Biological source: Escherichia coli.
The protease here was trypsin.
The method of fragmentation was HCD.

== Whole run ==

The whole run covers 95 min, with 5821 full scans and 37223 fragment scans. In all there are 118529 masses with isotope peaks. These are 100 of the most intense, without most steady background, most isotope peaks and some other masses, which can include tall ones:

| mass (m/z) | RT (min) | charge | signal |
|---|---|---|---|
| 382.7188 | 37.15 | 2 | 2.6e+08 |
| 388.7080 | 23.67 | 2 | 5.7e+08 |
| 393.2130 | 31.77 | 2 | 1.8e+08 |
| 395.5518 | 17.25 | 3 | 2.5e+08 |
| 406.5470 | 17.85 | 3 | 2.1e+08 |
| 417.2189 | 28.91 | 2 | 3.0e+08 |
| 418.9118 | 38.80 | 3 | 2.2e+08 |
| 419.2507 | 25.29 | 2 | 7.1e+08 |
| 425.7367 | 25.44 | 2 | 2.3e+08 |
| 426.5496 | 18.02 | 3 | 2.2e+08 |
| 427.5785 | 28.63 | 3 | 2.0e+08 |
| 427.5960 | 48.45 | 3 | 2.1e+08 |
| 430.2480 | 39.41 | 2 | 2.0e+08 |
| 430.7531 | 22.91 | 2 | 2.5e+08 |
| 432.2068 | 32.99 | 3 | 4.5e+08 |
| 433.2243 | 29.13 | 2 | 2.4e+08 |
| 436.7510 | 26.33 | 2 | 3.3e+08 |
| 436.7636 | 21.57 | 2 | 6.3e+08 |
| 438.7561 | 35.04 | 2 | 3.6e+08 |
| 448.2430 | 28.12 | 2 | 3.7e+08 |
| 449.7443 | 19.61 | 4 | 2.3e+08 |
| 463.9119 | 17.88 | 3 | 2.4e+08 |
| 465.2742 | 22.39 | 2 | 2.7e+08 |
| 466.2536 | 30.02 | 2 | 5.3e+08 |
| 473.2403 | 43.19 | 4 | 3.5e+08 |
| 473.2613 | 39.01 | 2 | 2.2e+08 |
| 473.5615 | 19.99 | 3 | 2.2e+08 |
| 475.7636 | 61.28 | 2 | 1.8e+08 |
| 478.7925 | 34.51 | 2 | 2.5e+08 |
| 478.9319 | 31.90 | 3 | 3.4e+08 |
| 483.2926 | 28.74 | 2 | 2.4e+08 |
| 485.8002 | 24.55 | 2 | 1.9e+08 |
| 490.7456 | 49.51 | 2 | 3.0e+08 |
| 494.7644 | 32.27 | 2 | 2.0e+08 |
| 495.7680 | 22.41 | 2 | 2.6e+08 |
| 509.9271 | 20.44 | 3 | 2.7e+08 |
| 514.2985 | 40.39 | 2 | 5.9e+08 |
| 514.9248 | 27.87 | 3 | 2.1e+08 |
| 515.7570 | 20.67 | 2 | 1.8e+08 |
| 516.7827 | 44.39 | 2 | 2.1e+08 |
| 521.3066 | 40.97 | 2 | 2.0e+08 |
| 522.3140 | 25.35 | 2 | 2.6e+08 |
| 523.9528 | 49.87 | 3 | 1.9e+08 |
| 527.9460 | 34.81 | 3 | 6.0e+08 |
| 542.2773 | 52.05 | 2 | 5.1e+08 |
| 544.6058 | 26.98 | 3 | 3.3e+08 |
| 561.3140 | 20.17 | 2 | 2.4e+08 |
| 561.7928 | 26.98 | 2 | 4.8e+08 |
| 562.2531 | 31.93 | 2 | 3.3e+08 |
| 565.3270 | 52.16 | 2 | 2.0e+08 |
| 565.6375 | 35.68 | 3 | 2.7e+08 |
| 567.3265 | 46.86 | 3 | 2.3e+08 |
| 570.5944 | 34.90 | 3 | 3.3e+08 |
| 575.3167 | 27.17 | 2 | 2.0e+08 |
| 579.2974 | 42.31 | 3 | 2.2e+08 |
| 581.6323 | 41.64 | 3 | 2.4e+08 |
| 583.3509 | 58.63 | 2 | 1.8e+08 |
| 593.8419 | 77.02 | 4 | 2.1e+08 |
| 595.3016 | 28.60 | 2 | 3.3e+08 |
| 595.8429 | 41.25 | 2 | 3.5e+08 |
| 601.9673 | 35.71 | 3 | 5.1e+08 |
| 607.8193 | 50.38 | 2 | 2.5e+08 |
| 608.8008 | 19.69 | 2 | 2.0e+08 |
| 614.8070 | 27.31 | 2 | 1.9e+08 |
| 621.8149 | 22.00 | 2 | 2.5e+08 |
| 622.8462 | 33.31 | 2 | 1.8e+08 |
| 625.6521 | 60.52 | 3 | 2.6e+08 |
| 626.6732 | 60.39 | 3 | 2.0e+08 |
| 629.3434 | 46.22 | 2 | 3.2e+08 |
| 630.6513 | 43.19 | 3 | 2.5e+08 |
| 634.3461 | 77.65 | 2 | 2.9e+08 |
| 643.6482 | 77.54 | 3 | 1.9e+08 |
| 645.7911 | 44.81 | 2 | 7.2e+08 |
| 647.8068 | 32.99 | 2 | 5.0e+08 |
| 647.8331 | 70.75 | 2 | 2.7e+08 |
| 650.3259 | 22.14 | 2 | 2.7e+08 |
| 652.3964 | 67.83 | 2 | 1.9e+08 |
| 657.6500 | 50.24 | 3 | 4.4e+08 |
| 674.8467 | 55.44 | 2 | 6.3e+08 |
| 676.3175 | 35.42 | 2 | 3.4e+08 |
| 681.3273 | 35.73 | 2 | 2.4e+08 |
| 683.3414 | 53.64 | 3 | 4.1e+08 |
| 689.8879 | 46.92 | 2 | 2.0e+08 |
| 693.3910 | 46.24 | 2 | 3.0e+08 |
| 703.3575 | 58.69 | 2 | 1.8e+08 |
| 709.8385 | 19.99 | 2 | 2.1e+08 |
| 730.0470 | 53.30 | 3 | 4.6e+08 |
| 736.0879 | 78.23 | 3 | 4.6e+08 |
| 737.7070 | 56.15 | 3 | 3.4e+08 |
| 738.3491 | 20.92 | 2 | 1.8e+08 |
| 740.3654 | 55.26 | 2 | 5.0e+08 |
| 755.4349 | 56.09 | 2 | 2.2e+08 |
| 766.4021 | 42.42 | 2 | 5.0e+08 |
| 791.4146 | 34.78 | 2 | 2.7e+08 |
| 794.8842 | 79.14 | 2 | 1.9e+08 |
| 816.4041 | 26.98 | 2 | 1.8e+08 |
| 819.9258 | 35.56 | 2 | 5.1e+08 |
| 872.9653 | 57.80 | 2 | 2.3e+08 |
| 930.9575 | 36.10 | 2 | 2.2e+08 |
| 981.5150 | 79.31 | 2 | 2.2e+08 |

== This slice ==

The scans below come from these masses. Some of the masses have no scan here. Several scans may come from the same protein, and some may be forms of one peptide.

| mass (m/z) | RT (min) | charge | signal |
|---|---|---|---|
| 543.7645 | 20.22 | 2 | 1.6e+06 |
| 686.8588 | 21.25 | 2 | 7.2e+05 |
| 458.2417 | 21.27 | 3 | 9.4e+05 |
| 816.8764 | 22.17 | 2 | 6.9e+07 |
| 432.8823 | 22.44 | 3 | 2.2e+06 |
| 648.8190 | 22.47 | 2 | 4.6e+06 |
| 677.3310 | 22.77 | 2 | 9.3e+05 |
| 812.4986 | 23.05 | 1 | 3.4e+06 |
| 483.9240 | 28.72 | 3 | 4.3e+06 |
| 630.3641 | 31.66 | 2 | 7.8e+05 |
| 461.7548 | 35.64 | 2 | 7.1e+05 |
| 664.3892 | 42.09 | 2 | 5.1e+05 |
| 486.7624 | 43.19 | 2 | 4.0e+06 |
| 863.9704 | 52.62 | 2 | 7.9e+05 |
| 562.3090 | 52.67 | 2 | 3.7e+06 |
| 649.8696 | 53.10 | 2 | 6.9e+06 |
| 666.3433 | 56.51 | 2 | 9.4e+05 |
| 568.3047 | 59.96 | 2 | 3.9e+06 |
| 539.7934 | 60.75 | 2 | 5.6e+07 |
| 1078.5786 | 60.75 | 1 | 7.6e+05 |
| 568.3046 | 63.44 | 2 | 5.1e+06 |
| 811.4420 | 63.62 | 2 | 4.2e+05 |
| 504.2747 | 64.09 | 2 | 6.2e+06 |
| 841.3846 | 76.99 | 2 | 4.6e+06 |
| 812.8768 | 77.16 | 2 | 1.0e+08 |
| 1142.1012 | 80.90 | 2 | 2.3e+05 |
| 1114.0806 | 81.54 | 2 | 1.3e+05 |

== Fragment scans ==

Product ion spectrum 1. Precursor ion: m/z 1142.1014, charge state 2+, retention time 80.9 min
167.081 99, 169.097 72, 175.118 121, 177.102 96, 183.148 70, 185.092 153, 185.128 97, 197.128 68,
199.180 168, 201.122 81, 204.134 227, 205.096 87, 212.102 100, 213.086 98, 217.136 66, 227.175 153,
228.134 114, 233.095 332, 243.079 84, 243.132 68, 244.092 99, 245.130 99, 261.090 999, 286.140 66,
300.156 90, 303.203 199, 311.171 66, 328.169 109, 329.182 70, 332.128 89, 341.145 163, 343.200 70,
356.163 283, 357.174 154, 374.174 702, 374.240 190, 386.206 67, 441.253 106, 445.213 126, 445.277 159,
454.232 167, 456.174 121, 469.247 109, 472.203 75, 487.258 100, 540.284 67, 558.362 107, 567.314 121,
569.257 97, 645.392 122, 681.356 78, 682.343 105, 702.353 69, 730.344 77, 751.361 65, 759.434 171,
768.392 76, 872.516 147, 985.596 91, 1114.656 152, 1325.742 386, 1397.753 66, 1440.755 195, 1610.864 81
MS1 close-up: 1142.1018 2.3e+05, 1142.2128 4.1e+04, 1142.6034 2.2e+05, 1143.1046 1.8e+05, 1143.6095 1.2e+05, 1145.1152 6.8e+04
Proposed peptide: no reliable match

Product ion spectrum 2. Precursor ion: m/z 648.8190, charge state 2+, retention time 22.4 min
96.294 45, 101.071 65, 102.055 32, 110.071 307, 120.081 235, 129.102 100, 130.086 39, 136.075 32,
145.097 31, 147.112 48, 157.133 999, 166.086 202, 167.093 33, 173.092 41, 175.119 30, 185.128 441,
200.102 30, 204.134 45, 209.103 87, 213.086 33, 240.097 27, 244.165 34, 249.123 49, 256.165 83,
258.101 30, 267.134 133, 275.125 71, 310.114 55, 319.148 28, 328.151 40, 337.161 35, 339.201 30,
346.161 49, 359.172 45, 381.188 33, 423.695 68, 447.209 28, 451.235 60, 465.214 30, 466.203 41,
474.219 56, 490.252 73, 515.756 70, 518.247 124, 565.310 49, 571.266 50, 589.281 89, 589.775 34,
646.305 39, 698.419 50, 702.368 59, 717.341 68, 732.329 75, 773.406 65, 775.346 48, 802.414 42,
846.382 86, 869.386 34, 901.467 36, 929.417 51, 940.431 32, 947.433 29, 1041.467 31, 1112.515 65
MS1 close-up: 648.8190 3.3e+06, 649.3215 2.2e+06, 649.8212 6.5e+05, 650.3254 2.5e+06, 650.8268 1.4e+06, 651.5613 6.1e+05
Proposed peptide: AIATAHHAQETF
Reliability: firm, 99%
Source protein: Anthranilate synthase component 1 (trpE, P00895)
Assignments:
101.071  imm. Q
102.055  imm. E
110.071  imm. H
120.081  imm. F
145.097  internal-AT-CO
157.133  a2
166.086  y1
173.092  internal-AT
185.128  b2
200.102  internal-AQ
209.103  internal-AH
249.123  y2-H2O
256.165  b3
267.134  y2
275.125  internal-HH
337.161  internal-HAQ
339.201  b4-H2O
346.161  internal-AHH
381.188  internal-ATAH
447.209  internal-TAHH
451.235  b9++
466.203  internal-HAQE
474.219  internal-HHAQ
515.756  b10++
565.310  b6
702.368  b7
732.329  y6
773.406  b8
869.386  y7
901.467  b9
940.431  y8
1041.467  y9
1112.515  y10

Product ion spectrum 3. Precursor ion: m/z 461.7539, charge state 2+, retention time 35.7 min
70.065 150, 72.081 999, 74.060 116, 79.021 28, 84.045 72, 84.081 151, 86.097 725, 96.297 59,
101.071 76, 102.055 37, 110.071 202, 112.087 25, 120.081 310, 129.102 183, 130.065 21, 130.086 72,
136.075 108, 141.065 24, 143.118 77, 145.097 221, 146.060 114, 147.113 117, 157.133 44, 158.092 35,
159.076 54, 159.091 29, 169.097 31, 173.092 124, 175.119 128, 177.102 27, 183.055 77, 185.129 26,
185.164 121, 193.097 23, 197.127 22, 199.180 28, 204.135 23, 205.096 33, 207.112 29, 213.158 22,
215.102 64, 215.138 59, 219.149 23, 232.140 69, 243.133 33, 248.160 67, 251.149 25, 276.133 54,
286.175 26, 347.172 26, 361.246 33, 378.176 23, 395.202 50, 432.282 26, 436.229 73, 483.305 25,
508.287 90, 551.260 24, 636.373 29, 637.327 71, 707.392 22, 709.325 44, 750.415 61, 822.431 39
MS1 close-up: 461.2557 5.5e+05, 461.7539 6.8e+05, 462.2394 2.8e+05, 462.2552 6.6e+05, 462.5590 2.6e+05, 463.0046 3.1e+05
Proposed peptide: TALELGYR
Reliability: firm, 99%
Source protein: Methylglyoxal reductase DkgB (dkgB, Q8X7Z7)
Assignments:
74.060  a1
84.045  imm. E-H2O
86.097  imm. L/I
102.055  imm. E
112.087  imm. R-NH3
136.075  imm. Y
145.097  a2
158.092  y1-NH3
173.092  b2
175.119  y1
286.175  b3
378.176  y3-NH3
395.202  y3
508.287  y4
637.327  y5
750.415  y6
Probable second peptide in the scan: VDAGFAITK, charge 2, m/z 461.26; its peaks: y1 147.113, b2 215.102, y2 248.160, y3 361.246, y4 432.282, y6 636.373, y8 822.431

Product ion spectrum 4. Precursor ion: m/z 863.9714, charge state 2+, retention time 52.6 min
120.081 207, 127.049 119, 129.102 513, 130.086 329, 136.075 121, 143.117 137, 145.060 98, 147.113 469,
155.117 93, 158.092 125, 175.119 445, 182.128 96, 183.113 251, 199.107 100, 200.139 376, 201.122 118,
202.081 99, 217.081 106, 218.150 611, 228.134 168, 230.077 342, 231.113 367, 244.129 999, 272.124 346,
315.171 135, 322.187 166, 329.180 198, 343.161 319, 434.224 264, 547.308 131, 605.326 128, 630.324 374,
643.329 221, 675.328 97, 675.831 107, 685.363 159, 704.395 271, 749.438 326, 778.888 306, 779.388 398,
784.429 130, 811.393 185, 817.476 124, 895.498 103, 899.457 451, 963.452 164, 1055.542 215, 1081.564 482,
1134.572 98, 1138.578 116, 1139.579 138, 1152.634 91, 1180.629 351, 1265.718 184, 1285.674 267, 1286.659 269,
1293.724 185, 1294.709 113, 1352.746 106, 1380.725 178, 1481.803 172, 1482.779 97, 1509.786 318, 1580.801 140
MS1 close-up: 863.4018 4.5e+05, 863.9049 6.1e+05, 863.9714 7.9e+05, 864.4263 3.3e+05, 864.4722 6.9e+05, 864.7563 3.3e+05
Proposed peptide: (cam)-GDLVSRPIGEVLSEAK
Reliability: tentative, 50%
Also possible: GD(cam)LVSRPIGEVLSEAK - speculative, 15%
Source protein: Ribosomal protein uS12 methylthiotransferase RimO (rimO, P0AEI5), if the peptide is right
Assignments for the leading candidate:
129.102  y1-H2O
130.086  y1-NH3
147.113  y1
200.139  y2-H2O
201.122  y2-NH3
202.081  a2
218.150  y2
230.077  b2
329.180  y3-H2O
343.161  b3
434.224  y4
547.308  y5
685.363  b6
749.438  y14++
895.498  b8
1081.564  b10
1152.634  a11
1180.629  b11
1265.718  a12
1293.724  b12
1481.803  a14
1509.786  b14

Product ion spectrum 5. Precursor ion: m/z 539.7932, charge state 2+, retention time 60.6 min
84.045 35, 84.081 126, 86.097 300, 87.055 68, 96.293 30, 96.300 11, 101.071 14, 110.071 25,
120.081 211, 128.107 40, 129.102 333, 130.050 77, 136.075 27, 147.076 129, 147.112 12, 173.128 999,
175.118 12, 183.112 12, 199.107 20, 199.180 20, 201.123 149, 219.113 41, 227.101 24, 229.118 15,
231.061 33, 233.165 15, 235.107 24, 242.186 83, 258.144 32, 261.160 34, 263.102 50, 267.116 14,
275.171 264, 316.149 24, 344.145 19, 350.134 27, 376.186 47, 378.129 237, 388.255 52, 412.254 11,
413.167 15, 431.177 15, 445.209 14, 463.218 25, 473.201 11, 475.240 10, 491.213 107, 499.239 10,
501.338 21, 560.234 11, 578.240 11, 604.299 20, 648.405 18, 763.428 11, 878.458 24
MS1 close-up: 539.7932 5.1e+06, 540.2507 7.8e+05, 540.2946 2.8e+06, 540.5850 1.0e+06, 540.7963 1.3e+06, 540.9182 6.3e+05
Proposed peptide: SLDDFLIKQ
Reliability: firm, 99%
Source protein: DNA-binding protein H-NS (hns, P0ACG0)
Assignments:
84.045  imm. Q-NH3
84.081  imm. K-NH3
86.097  imm. L/I
101.071  imm. Q
120.081  imm. F
130.050  y1-NH3
147.076  y1
173.128  a2
183.112  b2-H2O
201.123  b2
229.118  internal-LD
231.061  internal-DD
233.165  internal-FL-CO
235.107  internal-DF-CO
242.186  internal-IK
258.144  y2-NH3
261.160  internal-FL
263.102  internal-DF
275.171  y2
316.149  b3
344.145  internal-LDD
376.186  internal-DFL
378.129  internal-DDF
388.255  y3
413.167  b4-H2O
431.177  b4
491.213  internal-LDDF
501.338  y4
560.234  b5-H2O
578.240  b5
648.405  y5
763.428  y6
878.458  y7

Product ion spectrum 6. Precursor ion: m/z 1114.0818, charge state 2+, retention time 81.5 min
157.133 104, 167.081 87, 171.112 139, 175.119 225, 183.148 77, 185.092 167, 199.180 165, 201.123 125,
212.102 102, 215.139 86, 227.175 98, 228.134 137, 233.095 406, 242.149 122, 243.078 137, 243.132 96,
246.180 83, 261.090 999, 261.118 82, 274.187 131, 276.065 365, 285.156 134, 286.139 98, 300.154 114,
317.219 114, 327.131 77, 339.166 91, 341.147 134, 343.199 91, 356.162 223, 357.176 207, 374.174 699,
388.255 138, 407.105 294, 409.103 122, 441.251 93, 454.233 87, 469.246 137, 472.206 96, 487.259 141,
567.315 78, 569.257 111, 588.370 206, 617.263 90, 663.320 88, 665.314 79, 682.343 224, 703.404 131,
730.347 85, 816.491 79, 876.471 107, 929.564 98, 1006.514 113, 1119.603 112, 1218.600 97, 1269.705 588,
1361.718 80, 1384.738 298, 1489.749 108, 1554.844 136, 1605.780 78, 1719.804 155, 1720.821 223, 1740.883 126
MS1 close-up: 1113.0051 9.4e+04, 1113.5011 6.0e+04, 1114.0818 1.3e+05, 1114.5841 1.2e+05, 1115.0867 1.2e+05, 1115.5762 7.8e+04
Proposed peptide: EMLIADGIDPNELLN(deam)SLAAVK
Reliability: firm, 99%
Source protein: DNA-binding protein H-NS (hns, P0ACG0)
Assignments:
171.112  internal-GI
199.180  internal-LI-CO
201.123  internal-SL
212.102  internal-PN
215.139  internal-EL-CO
227.175  internal-LI
233.095  a2
242.149  internal-AAV
243.078  b2-H2O
243.132  internal-EL
246.180  y2
261.090  b2
286.139  internal-DGI
300.154  internal-IAD
317.219  y3
327.131  internal-DPN
339.166  internal-NEL-H2O
341.147  internal-PNE
343.199  internal-SLAA
356.162  b3-H2O
357.176  internal-NEL
374.174  b3
388.255  y4
454.233  internal-PNEL
469.246  b4-H2O
487.259  b4
567.315  internal-PNELL
588.370  y6
682.343  internal-PNELLN(deam)
703.404  y7
730.347  b7
816.491  y8
929.564  y9
1269.705  y12
1384.738  y13
1554.844  y15
1740.883  y17

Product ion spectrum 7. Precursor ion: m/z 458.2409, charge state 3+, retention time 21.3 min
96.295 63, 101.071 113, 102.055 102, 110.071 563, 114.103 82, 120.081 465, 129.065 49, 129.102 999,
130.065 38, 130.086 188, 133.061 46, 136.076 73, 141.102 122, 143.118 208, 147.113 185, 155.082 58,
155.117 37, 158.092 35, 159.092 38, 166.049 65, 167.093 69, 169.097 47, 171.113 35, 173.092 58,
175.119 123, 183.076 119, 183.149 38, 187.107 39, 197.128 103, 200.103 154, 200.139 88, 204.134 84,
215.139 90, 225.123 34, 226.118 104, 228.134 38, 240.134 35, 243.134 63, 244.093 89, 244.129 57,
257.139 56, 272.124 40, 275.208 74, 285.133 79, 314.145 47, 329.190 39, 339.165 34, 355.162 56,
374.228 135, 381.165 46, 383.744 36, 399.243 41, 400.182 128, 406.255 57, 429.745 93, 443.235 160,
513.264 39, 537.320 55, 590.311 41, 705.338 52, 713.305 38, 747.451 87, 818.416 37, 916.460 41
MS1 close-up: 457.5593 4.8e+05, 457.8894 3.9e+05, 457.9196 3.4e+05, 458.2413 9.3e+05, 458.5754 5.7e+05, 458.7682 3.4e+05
Proposed peptide: AQNLQLDAEDKK
Reliability: good, 90%
Source protein: Methylglyoxal reductase DkgB (dkgB, Q8X7Z7)
Assignments:
101.071  imm. Q
102.055  imm. E
129.102  y1-H2O
130.086  y1-NH3
147.113  y1
183.076  b2-NH3
187.107  y3-NH3++
200.103  b2
275.208  y2
314.145  b3
590.311  y5
705.338  y6
818.416  y7

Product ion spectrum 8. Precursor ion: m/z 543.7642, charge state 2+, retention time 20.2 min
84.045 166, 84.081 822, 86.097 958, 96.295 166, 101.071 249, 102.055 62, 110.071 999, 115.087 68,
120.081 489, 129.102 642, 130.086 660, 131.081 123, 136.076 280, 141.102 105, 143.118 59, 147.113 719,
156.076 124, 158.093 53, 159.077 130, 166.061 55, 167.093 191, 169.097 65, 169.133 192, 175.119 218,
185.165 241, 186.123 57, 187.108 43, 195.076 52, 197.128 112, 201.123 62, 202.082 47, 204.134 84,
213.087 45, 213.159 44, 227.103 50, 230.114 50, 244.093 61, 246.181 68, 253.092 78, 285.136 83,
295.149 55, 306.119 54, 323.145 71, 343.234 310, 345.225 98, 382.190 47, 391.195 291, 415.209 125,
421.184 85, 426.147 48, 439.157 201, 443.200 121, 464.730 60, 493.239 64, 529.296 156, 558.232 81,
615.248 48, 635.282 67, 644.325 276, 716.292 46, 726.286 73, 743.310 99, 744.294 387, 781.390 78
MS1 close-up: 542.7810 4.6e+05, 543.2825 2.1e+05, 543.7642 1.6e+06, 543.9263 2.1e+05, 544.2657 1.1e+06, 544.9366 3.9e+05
Proposed peptide: TGFHN(deam)GEPVK
Reliability: firm, 99%
Source protein: Ribosomal protein uS12 methylthiotransferase RimO (rimO, P0AEI5)
Assignments:
84.045  imm. E-H2O
84.081  imm. K-NH3
102.055  imm. E
110.071  imm. H
120.081  imm. F
129.102  y1-H2O
130.086  y1-NH3
131.081  a2
147.113  y1
159.077  b2
169.133  internal-PV-CO
197.128  internal-PV
227.103  internal-EP
246.181  y2
253.092  internal-HN(deam)
285.136  internal-FH
343.234  y3
382.190  y7-H2O++
391.195  y7++
415.209  a4
439.157  internal-HN(deam)GE
443.200  b4
464.730  y8++
493.239  y9++
529.296  y5
558.232  b5
615.248  b6
644.325  y6
726.286  b7-H2O
744.294  b7
781.390  y7

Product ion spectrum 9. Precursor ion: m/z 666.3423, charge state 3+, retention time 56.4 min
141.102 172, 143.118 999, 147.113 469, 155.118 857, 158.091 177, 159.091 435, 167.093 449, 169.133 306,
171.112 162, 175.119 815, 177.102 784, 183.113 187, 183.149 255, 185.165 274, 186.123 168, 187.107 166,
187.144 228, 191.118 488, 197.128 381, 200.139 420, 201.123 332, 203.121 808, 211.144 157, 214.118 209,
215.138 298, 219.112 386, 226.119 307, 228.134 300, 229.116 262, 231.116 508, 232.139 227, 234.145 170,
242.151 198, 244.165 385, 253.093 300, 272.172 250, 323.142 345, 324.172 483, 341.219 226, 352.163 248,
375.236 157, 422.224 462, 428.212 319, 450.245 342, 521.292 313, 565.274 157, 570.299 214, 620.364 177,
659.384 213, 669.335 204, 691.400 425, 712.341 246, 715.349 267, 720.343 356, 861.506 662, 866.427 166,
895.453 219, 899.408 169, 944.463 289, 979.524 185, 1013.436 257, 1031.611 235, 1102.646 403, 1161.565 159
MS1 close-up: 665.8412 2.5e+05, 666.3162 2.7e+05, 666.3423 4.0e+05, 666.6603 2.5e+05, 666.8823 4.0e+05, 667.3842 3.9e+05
Proposed peptide: unknown
Seems to contain ions of: VMAGLGIAVVSTSK, charge 2, m/z 666.88; its peaks: y1 147.113, b2 231.116, y2 234.145, y4 422.224, y5 521.292, y6 620.364, y7 691.400, y9 861.506, y11 1031.611, y12 1102.646

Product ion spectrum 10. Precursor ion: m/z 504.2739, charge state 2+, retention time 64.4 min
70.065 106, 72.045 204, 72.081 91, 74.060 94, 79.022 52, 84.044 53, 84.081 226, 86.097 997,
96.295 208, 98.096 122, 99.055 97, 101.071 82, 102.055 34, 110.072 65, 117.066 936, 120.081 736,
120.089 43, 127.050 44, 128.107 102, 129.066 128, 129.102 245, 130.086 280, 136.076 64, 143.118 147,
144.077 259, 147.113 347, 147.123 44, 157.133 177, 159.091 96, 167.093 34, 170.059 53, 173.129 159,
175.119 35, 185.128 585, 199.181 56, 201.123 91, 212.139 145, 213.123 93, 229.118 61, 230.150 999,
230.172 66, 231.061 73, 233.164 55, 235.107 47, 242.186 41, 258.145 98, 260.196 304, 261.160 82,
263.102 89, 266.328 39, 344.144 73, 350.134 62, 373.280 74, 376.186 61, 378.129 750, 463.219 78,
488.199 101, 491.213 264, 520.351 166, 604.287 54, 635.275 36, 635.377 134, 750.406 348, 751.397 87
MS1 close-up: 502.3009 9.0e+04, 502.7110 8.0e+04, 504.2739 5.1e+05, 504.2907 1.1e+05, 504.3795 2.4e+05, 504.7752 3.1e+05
Proposed peptide: (cam)-SLDDFLIK
Reliability: fair, 75%
Source protein: DNA-binding protein H-NS (hns, P0ACG0), if the peptide is right
Assignments:
84.081  imm. K-NH3
86.097  imm. L/I
117.066  a1
120.081  imm. F
129.102  y1-H2O
130.086  y1-NH3
147.113  y1
201.123  internal-LD-CO
229.118  internal-LD
230.150  a2
231.061  internal-DD
233.164  internal-FL-CO
235.107  internal-DF-CO
242.186  y2-H2O
258.145  b2
260.196  y2
261.160  internal-FL
263.102  internal-DF
344.144  internal-LDD
373.280  y3
376.186  internal-DFL
378.129  internal-DDF
488.199  b4
491.213  internal-LDDF
520.351  y4
635.275  b5
635.377  y5
750.406  y6

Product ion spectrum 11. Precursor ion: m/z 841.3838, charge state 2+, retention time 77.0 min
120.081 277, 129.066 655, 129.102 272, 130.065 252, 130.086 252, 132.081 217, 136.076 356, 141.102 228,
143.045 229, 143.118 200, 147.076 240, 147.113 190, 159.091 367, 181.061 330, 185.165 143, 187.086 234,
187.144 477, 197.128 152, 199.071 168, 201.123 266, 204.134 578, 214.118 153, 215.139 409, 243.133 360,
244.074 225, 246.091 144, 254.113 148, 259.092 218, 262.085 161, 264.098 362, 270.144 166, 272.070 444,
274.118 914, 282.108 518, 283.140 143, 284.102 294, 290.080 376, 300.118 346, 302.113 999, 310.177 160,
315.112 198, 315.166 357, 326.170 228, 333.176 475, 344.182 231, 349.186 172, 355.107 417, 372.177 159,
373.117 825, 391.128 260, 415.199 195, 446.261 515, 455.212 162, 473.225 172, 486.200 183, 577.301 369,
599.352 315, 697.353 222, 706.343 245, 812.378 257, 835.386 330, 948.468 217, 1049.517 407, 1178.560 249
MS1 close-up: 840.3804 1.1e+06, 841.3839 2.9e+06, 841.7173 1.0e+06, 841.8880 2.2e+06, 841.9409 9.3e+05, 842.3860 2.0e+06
Proposed peptide: EC(cam)TLETLEEMLE(cam)K
Reliability: fair, 75%
Source protein: DNA-binding protein H-NS (hns, P0ACG0), if the peptide is right
Assignments:
129.102  y1-H2O
130.086  y1-NH3
147.113  y1
262.085  a2
272.070  b2-H2O
290.080  b2
315.166  y2-H2O
326.170  internal-TLE-H2O
333.176  y2
344.182  internal-TLE
372.177  internal-LEE
373.117  b3-H2O
391.128  b3
446.261  y3
473.225  internal-ETLE
486.200  b4-H2O
577.301  y4
706.343  y5
835.386  y6
948.468  y7
1049.517  y8
1178.560  y9

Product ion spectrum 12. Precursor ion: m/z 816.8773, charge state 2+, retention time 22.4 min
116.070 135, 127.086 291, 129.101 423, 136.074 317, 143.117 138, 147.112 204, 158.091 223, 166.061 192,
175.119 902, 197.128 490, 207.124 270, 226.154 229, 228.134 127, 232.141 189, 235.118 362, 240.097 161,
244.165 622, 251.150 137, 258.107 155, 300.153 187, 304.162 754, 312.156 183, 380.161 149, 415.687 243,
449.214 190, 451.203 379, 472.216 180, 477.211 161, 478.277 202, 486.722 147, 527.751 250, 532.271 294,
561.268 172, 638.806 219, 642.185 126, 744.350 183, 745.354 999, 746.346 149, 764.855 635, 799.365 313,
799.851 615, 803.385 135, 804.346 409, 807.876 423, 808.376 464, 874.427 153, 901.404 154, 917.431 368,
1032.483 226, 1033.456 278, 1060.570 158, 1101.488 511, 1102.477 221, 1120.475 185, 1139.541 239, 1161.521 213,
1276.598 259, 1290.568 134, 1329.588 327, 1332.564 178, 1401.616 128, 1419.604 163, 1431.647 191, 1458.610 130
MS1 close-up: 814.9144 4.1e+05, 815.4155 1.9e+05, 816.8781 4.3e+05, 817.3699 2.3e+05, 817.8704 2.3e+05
Proposed peptide: (cam)-REEESAAAAEVEER
Reliability: good, 85%
Source protein: DNA-binding protein H-NS (hns, P0ACG0)
Assignments:
158.091  y1-NH3
175.119  y1
300.153  internal-AEV
304.162  y2
415.687  b7++
451.203  b8++
472.216  b3
486.722  b9++
532.271  y4
803.385  y7
807.876  parent-H2O++
808.376  parent-NH3++
874.427  y8
901.404  b8
1032.483  y10
1101.488  b10
1161.521  y11
1290.568  y12
1329.588  b12
1401.616  y13-H2O
1419.604  y13
1458.610  b13

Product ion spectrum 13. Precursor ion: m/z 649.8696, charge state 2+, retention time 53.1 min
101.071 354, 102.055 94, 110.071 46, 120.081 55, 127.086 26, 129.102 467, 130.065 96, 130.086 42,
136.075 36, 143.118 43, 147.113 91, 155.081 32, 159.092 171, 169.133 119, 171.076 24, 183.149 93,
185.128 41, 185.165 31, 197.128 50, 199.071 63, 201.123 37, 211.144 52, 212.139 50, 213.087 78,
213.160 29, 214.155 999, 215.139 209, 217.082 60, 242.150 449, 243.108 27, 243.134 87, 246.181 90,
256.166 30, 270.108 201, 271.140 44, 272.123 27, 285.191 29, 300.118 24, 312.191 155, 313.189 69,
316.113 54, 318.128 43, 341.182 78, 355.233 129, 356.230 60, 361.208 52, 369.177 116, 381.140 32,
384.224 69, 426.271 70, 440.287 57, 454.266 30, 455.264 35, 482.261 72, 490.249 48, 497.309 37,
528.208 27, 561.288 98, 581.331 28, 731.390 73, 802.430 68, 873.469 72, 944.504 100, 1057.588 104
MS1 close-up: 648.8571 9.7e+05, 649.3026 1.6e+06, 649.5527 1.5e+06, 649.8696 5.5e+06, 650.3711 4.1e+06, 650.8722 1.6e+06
Proposed peptide: QLIAEAEGRRR
Reliability: fair, 75%
Source protein: Anthranilate synthase component 1 (trpE, P00895), if the peptide is right
Assignments:
101.071  a1
102.055  imm. E
214.155  a2
242.150  b2
272.123  internal-AEA
355.233  b3
426.271  b4
873.469  y7
944.504  y8
1057.588  y9

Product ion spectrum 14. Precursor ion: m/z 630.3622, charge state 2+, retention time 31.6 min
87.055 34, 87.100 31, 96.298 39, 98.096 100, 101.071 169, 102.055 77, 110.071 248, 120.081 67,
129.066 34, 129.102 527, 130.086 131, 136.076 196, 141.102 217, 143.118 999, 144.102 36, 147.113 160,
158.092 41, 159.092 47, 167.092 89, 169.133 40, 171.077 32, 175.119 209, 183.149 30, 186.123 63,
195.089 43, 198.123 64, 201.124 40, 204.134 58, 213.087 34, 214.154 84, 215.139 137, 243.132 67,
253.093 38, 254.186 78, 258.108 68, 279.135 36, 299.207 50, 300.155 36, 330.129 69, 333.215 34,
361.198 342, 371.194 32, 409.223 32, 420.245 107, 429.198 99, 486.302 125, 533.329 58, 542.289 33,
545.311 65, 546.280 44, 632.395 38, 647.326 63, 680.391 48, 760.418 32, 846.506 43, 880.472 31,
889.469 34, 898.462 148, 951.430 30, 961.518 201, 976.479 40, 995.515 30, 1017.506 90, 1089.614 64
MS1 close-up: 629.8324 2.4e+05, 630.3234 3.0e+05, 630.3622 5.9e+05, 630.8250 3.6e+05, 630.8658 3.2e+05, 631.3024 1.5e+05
Proposed peptide: (cam)-LKDDVVISSVK
Reliability: good, 90%
Source protein: Methylglyoxal reductase DkgB (dkgB, Q8X7Z7)
Assignments:
129.102  y1-H2O
130.086  y1-NH3
143.118  a1
147.113  y1
299.207  b2
330.129  internal-DDV
333.215  y3
420.245  y4
429.198  internal-DDVV
533.329  y5
545.311  y10++
632.395  y6
961.518  y9
1089.614  y10

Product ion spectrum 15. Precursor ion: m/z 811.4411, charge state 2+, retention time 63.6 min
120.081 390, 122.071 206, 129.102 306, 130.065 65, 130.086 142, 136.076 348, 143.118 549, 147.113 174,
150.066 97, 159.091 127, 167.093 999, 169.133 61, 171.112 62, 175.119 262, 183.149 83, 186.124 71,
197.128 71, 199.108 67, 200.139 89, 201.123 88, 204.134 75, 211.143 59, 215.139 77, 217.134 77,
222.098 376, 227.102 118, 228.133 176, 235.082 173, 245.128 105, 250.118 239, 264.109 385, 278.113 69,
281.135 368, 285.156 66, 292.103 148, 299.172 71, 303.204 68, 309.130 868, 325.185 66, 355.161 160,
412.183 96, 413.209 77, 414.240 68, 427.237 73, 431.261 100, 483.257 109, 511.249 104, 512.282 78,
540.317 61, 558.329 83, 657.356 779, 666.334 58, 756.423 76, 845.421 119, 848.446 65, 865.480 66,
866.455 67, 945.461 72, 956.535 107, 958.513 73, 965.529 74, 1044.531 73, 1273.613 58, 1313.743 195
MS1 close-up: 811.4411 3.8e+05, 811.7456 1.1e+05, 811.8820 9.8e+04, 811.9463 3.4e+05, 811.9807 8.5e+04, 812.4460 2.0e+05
Proposed peptide: H(cam)NPFLSLVPEQGVK
Reliability: tentative, 50%
Also possible: (cam)-HNPFLSLVPEQGVK - speculative, 15%
Source protein: Ribosomal protein uS12 methylthiotransferase RimO (rimO, P0AEI5), if the peptide is right
Assignments for the leading candidate:
120.081  imm. F
129.102  y1-H2O
130.086  y1-NH3
147.113  y1
167.093  a1
169.133  internal-VP-CO
197.128  internal-VP
199.108  internal-PE-CO
201.123  internal-LS
217.134  internal-PF-CO
227.102  internal-PE
245.128  internal-PF
281.135  a2
285.156  internal-QGV
292.103  b2-NH3
303.204  y3
309.130  b2
355.161  internal-PEQ
412.183  internal-PEQG
431.261  y4
511.249  internal-PEQGV
558.329  internal-PFLSL
657.356  y6
666.334  b5
756.423  y7
848.446  b7-H2O
866.455  b7
956.535  y9
1313.743  y12

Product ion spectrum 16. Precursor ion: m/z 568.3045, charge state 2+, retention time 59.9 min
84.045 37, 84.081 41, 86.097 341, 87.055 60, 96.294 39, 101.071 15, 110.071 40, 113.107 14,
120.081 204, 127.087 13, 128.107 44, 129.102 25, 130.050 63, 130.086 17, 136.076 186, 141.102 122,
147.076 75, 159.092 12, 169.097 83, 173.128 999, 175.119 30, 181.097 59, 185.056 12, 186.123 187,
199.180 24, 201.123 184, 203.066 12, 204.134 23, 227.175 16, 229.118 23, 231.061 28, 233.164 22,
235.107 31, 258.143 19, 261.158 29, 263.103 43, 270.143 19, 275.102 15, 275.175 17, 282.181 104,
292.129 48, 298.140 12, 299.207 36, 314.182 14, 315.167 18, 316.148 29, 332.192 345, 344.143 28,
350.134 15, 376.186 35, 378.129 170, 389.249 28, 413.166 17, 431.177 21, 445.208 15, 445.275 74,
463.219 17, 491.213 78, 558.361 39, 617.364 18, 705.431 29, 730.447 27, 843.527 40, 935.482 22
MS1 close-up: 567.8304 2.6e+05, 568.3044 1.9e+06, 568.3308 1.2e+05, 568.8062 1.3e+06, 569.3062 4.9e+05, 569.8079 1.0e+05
Compared with scan 5, the neutral mass is about 57.02 Da heavier. Recurring here: that scan's b2, b3, b4 and y1. Shifted by that mass: that scan's y2 to 332.192, y3 to 445.275, y4 to 558.361, y5 to 705.431, y7 to 935.482.
Proposed peptide: SLDDFLIK(cam)Q
Reliability: fair, 75%
Source protein: DNA-binding protein H-NS (hns, P0ACG0), if the peptide is right
Assignments:
84.045  imm. Q-NH3
86.097  imm. L/I
101.071  imm. Q
120.081  imm. F
130.050  y1-NH3
147.076  y1
173.128  a2
199.180  internal-LI-CO
201.123  b2
203.066  internal-DD-CO
227.175  internal-LI
229.118  internal-LD
231.061  internal-DD
233.164  internal-FL-CO
235.107  internal-DF-CO
261.158  internal-FL
263.103  internal-DF
298.140  b3-H2O
299.207  internal-IK(cam)
314.182  y2-H2O
315.167  y2-NH3
316.148  b3
332.192  y2
344.143  internal-LDD
376.186  internal-DFL
378.129  internal-DDF
413.166  b4-H2O
431.177  b4
445.275  y3
491.213  internal-LDDF
558.361  y4
705.431  y5
935.482  y7

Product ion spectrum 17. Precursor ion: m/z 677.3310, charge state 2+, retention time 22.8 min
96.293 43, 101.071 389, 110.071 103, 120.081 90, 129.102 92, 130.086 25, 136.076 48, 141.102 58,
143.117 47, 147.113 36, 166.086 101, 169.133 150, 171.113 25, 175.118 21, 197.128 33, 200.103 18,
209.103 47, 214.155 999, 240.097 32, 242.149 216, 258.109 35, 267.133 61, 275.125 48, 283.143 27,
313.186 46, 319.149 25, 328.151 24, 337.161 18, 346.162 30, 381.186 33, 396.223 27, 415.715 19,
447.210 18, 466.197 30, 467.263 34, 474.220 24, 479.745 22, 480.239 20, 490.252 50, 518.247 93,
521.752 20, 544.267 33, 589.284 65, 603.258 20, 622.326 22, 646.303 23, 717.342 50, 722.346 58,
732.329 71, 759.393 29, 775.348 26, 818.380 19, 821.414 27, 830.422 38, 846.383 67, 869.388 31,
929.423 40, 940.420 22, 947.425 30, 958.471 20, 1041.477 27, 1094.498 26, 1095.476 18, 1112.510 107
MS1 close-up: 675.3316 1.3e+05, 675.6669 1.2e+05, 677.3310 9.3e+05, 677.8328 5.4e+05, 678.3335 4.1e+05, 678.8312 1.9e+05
Relative to scan 2, the neutral mass is about 57.02 Da heavier. The peaks in common include that scan's y1, y2, y6, y7, y8, y9 and y10. Shifted by that mass: that scan's b2 to 242.149, b3 to 313.186, b6 to 622.326, b7 to 759.393, b8 to 830.422.
Proposed peptide: (cam)-AIATAHHAQETF
Reliability: fair, 65%
Source protein: Anthranilate synthase component 1 (trpE, P00895), if the peptide is right
Assignments:
101.071  a1
110.071  imm. H
120.081  imm. F
166.086  y1
200.103  internal-AQ
209.103  internal-AH
214.155  a2
240.097  internal-QE-H2O
242.149  b2
258.109  internal-QE
267.133  y2
275.125  internal-HH
313.186  b3
337.161  internal-HAQ
346.162  internal-AHH
381.186  internal-ATAH
396.223  b4-H2O
415.715  b8++
447.210  internal-TAHH
467.263  b5-H2O
474.220  internal-HHAQ
479.745  b9++
544.267  b10++
622.326  b6
732.329  y6
759.393  b7
830.422  b8
869.388  y7
940.420  y8
958.471  b9
1041.477  y9
1094.498  y10-H2O
1095.476  y10-NH3
1112.510  y10

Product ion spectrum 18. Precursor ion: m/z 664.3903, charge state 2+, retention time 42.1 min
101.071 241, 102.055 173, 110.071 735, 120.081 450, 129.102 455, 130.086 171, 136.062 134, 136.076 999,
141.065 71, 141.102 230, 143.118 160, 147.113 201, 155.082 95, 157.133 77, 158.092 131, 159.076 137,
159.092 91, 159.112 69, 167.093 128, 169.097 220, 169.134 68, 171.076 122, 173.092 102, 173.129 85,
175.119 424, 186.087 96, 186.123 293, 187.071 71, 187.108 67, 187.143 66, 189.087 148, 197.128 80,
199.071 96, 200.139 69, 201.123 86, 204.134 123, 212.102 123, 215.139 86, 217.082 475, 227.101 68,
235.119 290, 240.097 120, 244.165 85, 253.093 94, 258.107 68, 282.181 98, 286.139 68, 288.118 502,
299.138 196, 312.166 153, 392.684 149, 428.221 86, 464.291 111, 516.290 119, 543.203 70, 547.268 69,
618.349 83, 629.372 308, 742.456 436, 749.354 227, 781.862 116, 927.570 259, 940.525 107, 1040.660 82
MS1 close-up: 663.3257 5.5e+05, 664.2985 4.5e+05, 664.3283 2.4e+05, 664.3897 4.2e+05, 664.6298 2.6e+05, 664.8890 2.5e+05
Proposed peptide: SEALK(cam)ILNNIR
Reliability: good, 90%
Source protein: DNA-binding protein H-NS (hns, P0ACG0)
Assignments:
102.055  imm. E
158.092  y1-NH3
175.119  y1
189.087  a2
199.071  b2-H2O
217.082  b2
288.118  b3
464.291  y7++
516.290  y4
629.372  y5
742.456  y6
927.570  y7
1040.660  y8

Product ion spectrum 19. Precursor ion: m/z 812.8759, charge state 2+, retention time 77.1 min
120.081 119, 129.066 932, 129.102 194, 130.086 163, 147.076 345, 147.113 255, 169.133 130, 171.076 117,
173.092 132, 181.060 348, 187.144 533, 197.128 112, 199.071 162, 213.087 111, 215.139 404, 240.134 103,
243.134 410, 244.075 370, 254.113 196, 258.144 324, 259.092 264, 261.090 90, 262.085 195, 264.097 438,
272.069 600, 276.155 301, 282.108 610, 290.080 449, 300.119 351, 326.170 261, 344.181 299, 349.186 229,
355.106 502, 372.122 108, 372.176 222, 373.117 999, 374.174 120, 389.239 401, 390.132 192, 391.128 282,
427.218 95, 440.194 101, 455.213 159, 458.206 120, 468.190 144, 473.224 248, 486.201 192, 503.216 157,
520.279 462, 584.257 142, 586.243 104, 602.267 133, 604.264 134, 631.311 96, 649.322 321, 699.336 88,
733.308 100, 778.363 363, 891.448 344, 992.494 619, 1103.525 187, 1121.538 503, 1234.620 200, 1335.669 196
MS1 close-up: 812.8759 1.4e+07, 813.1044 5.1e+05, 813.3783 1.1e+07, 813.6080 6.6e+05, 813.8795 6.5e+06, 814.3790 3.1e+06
Proposed peptide: EC(cam)TLETLEEMLEK
Reliability: firm, 99%
Source protein: DNA-binding protein H-NS (hns, P0ACG0)
Assignments:
129.102  y1-H2O
130.086  y1-NH3
147.113  y1
187.144  internal-TL-CO
197.128  internal-TL-H2O
215.139  internal-TL
243.134  internal-LE
258.144  y2-H2O
259.092  internal-EE
261.090  internal-EM
262.085  a2
272.069  b2-H2O
276.155  y2
290.080  b2
326.170  internal-TLE-H2O
344.181  internal-TLE
372.122  internal-EEM-H2O
372.176  internal-LEE
373.117  b3-H2O
374.174  internal-EML
389.239  y3
390.132  internal-EEM
391.128  b3
473.224  internal-ETLE
486.201  b4-H2O
503.216  internal-LEEM
520.279  y4
631.311  y5-H2O
649.322  y5
778.363  y6
891.448  y7
992.494  y8
1103.525  y9-H2O
1121.538  y9
1234.620  y10
1335.669  y11

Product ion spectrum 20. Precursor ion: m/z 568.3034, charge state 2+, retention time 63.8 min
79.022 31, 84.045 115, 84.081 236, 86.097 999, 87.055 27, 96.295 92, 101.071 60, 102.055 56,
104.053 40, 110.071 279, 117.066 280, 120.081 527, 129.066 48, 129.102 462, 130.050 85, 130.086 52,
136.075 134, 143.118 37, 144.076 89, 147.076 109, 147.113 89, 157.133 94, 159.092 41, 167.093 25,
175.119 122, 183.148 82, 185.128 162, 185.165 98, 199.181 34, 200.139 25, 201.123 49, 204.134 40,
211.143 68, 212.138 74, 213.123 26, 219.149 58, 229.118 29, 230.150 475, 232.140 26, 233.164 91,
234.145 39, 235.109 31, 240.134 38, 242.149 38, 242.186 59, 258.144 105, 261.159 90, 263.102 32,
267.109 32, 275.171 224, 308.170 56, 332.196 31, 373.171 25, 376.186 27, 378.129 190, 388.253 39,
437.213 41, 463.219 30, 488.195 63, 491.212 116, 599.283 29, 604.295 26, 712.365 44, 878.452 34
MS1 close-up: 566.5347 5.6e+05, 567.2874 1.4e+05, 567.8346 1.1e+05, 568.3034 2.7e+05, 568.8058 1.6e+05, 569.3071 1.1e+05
Against scan 5, this peptide measures about 57.02 Da heavier. The peaks in common include that scan's y1, y2, y3 and y7. Moved by the same mass: that scan's b2 to 258.144, b3 to 373.171, b4 to 488.195.
Proposed peptide: (cam)-SLDDFLIKQ
Reliability: fair, 65%
Source protein: DNA-binding protein H-NS (hns, P0ACG0), if the peptide is right
Assignments:
84.045  imm. Q-NH3
84.081  imm. K-NH3
86.097  imm. L/I
101.071  imm. Q
117.066  a1
120.081  imm. F
129.066  y1-H2O
130.050  y1-NH3
147.076  y1
201.123  internal-LD-CO
229.118  internal-LD
230.150  a2
233.164  internal-FL-CO
235.109  internal-DF-CO
240.134  b2-H2O
242.186  internal-IK
258.144  b2
261.159  internal-FL
263.102  internal-DF
275.171  y2
373.171  b3
376.186  internal-DFL
378.129  internal-DDF
388.253  y3
488.195  b4
491.212  internal-LDDF
878.452  y7

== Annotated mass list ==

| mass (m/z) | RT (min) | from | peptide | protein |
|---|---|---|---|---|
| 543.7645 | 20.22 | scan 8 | TGFHN(deam)GEPVK | rimO |
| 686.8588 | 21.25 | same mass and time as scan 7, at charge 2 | AQNLQLDAEDKK | dkgB |
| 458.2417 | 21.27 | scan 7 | AQNLQLDAEDKK | dkgB |
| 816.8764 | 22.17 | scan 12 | (cam)-REEESAAAAEVEER | hns |
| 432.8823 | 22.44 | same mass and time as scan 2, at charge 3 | AIATAHHAQETF | trpE |
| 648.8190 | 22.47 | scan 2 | AIATAHHAQETF | trpE |
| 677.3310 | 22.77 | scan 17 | (cam)-AIATAHHAQETF (uncertain) | trpE, if the peptide is right |
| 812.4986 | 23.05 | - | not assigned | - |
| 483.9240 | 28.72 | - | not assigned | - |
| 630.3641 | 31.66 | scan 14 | (cam)-LKDDVVISSVK | dkgB |
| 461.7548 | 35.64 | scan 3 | TALELGYR | dkgB |
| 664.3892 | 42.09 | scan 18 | SEALK(cam)ILNNIR | hns |
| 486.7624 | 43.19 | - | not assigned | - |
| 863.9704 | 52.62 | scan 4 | (cam)-GDLVSRPIGEVLSEAK (only a guess) | rimO, if the peptide is right |
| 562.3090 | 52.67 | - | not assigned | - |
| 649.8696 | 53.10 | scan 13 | QLIAEAEGRRR (uncertain) | trpE, if the peptide is right |
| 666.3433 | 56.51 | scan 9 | not assigned | - |
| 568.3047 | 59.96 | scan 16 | SLDDFLIK(cam)Q (uncertain) | hns, if the peptide is right |
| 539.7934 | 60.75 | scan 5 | SLDDFLIKQ | hns |
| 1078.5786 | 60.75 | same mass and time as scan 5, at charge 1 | SLDDFLIKQ | hns |
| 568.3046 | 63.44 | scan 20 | (cam)-SLDDFLIKQ (uncertain) | hns, if the peptide is right |
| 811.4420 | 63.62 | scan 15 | H(cam)NPFLSLVPEQGVK (only a guess) | rimO, if the peptide is right |
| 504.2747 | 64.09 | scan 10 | (cam)-SLDDFLIK (uncertain) | hns, if the peptide is right |
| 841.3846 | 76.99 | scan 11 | EC(cam)TLETLEEMLE(cam)K (uncertain) | hns, if the peptide is right |
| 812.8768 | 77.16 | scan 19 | EC(cam)TLETLEEMLEK | hns |
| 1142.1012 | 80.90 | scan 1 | not assigned | - |
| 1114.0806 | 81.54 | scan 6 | EMLIADGIDPNELLN(deam)SLAAVK | hns |

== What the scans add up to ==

- Scans 3, 7 and 14: 3 peptides of Methylglyoxal reductase DkgB (dkgB, Q8X7Z7). These scans cover residues 13-31 and 234-245 of its 267 residues.
- Scans 5, 6, 12, 18 and 19: 5 peptides of DNA-binding protein H-NS (hns, P0ACG0). These scans cover residues 2-12, 20-32, 41-54, 63-83 and 129-137 of its 137 residues. Scans 10, 11, 16 and 20 may belong here too.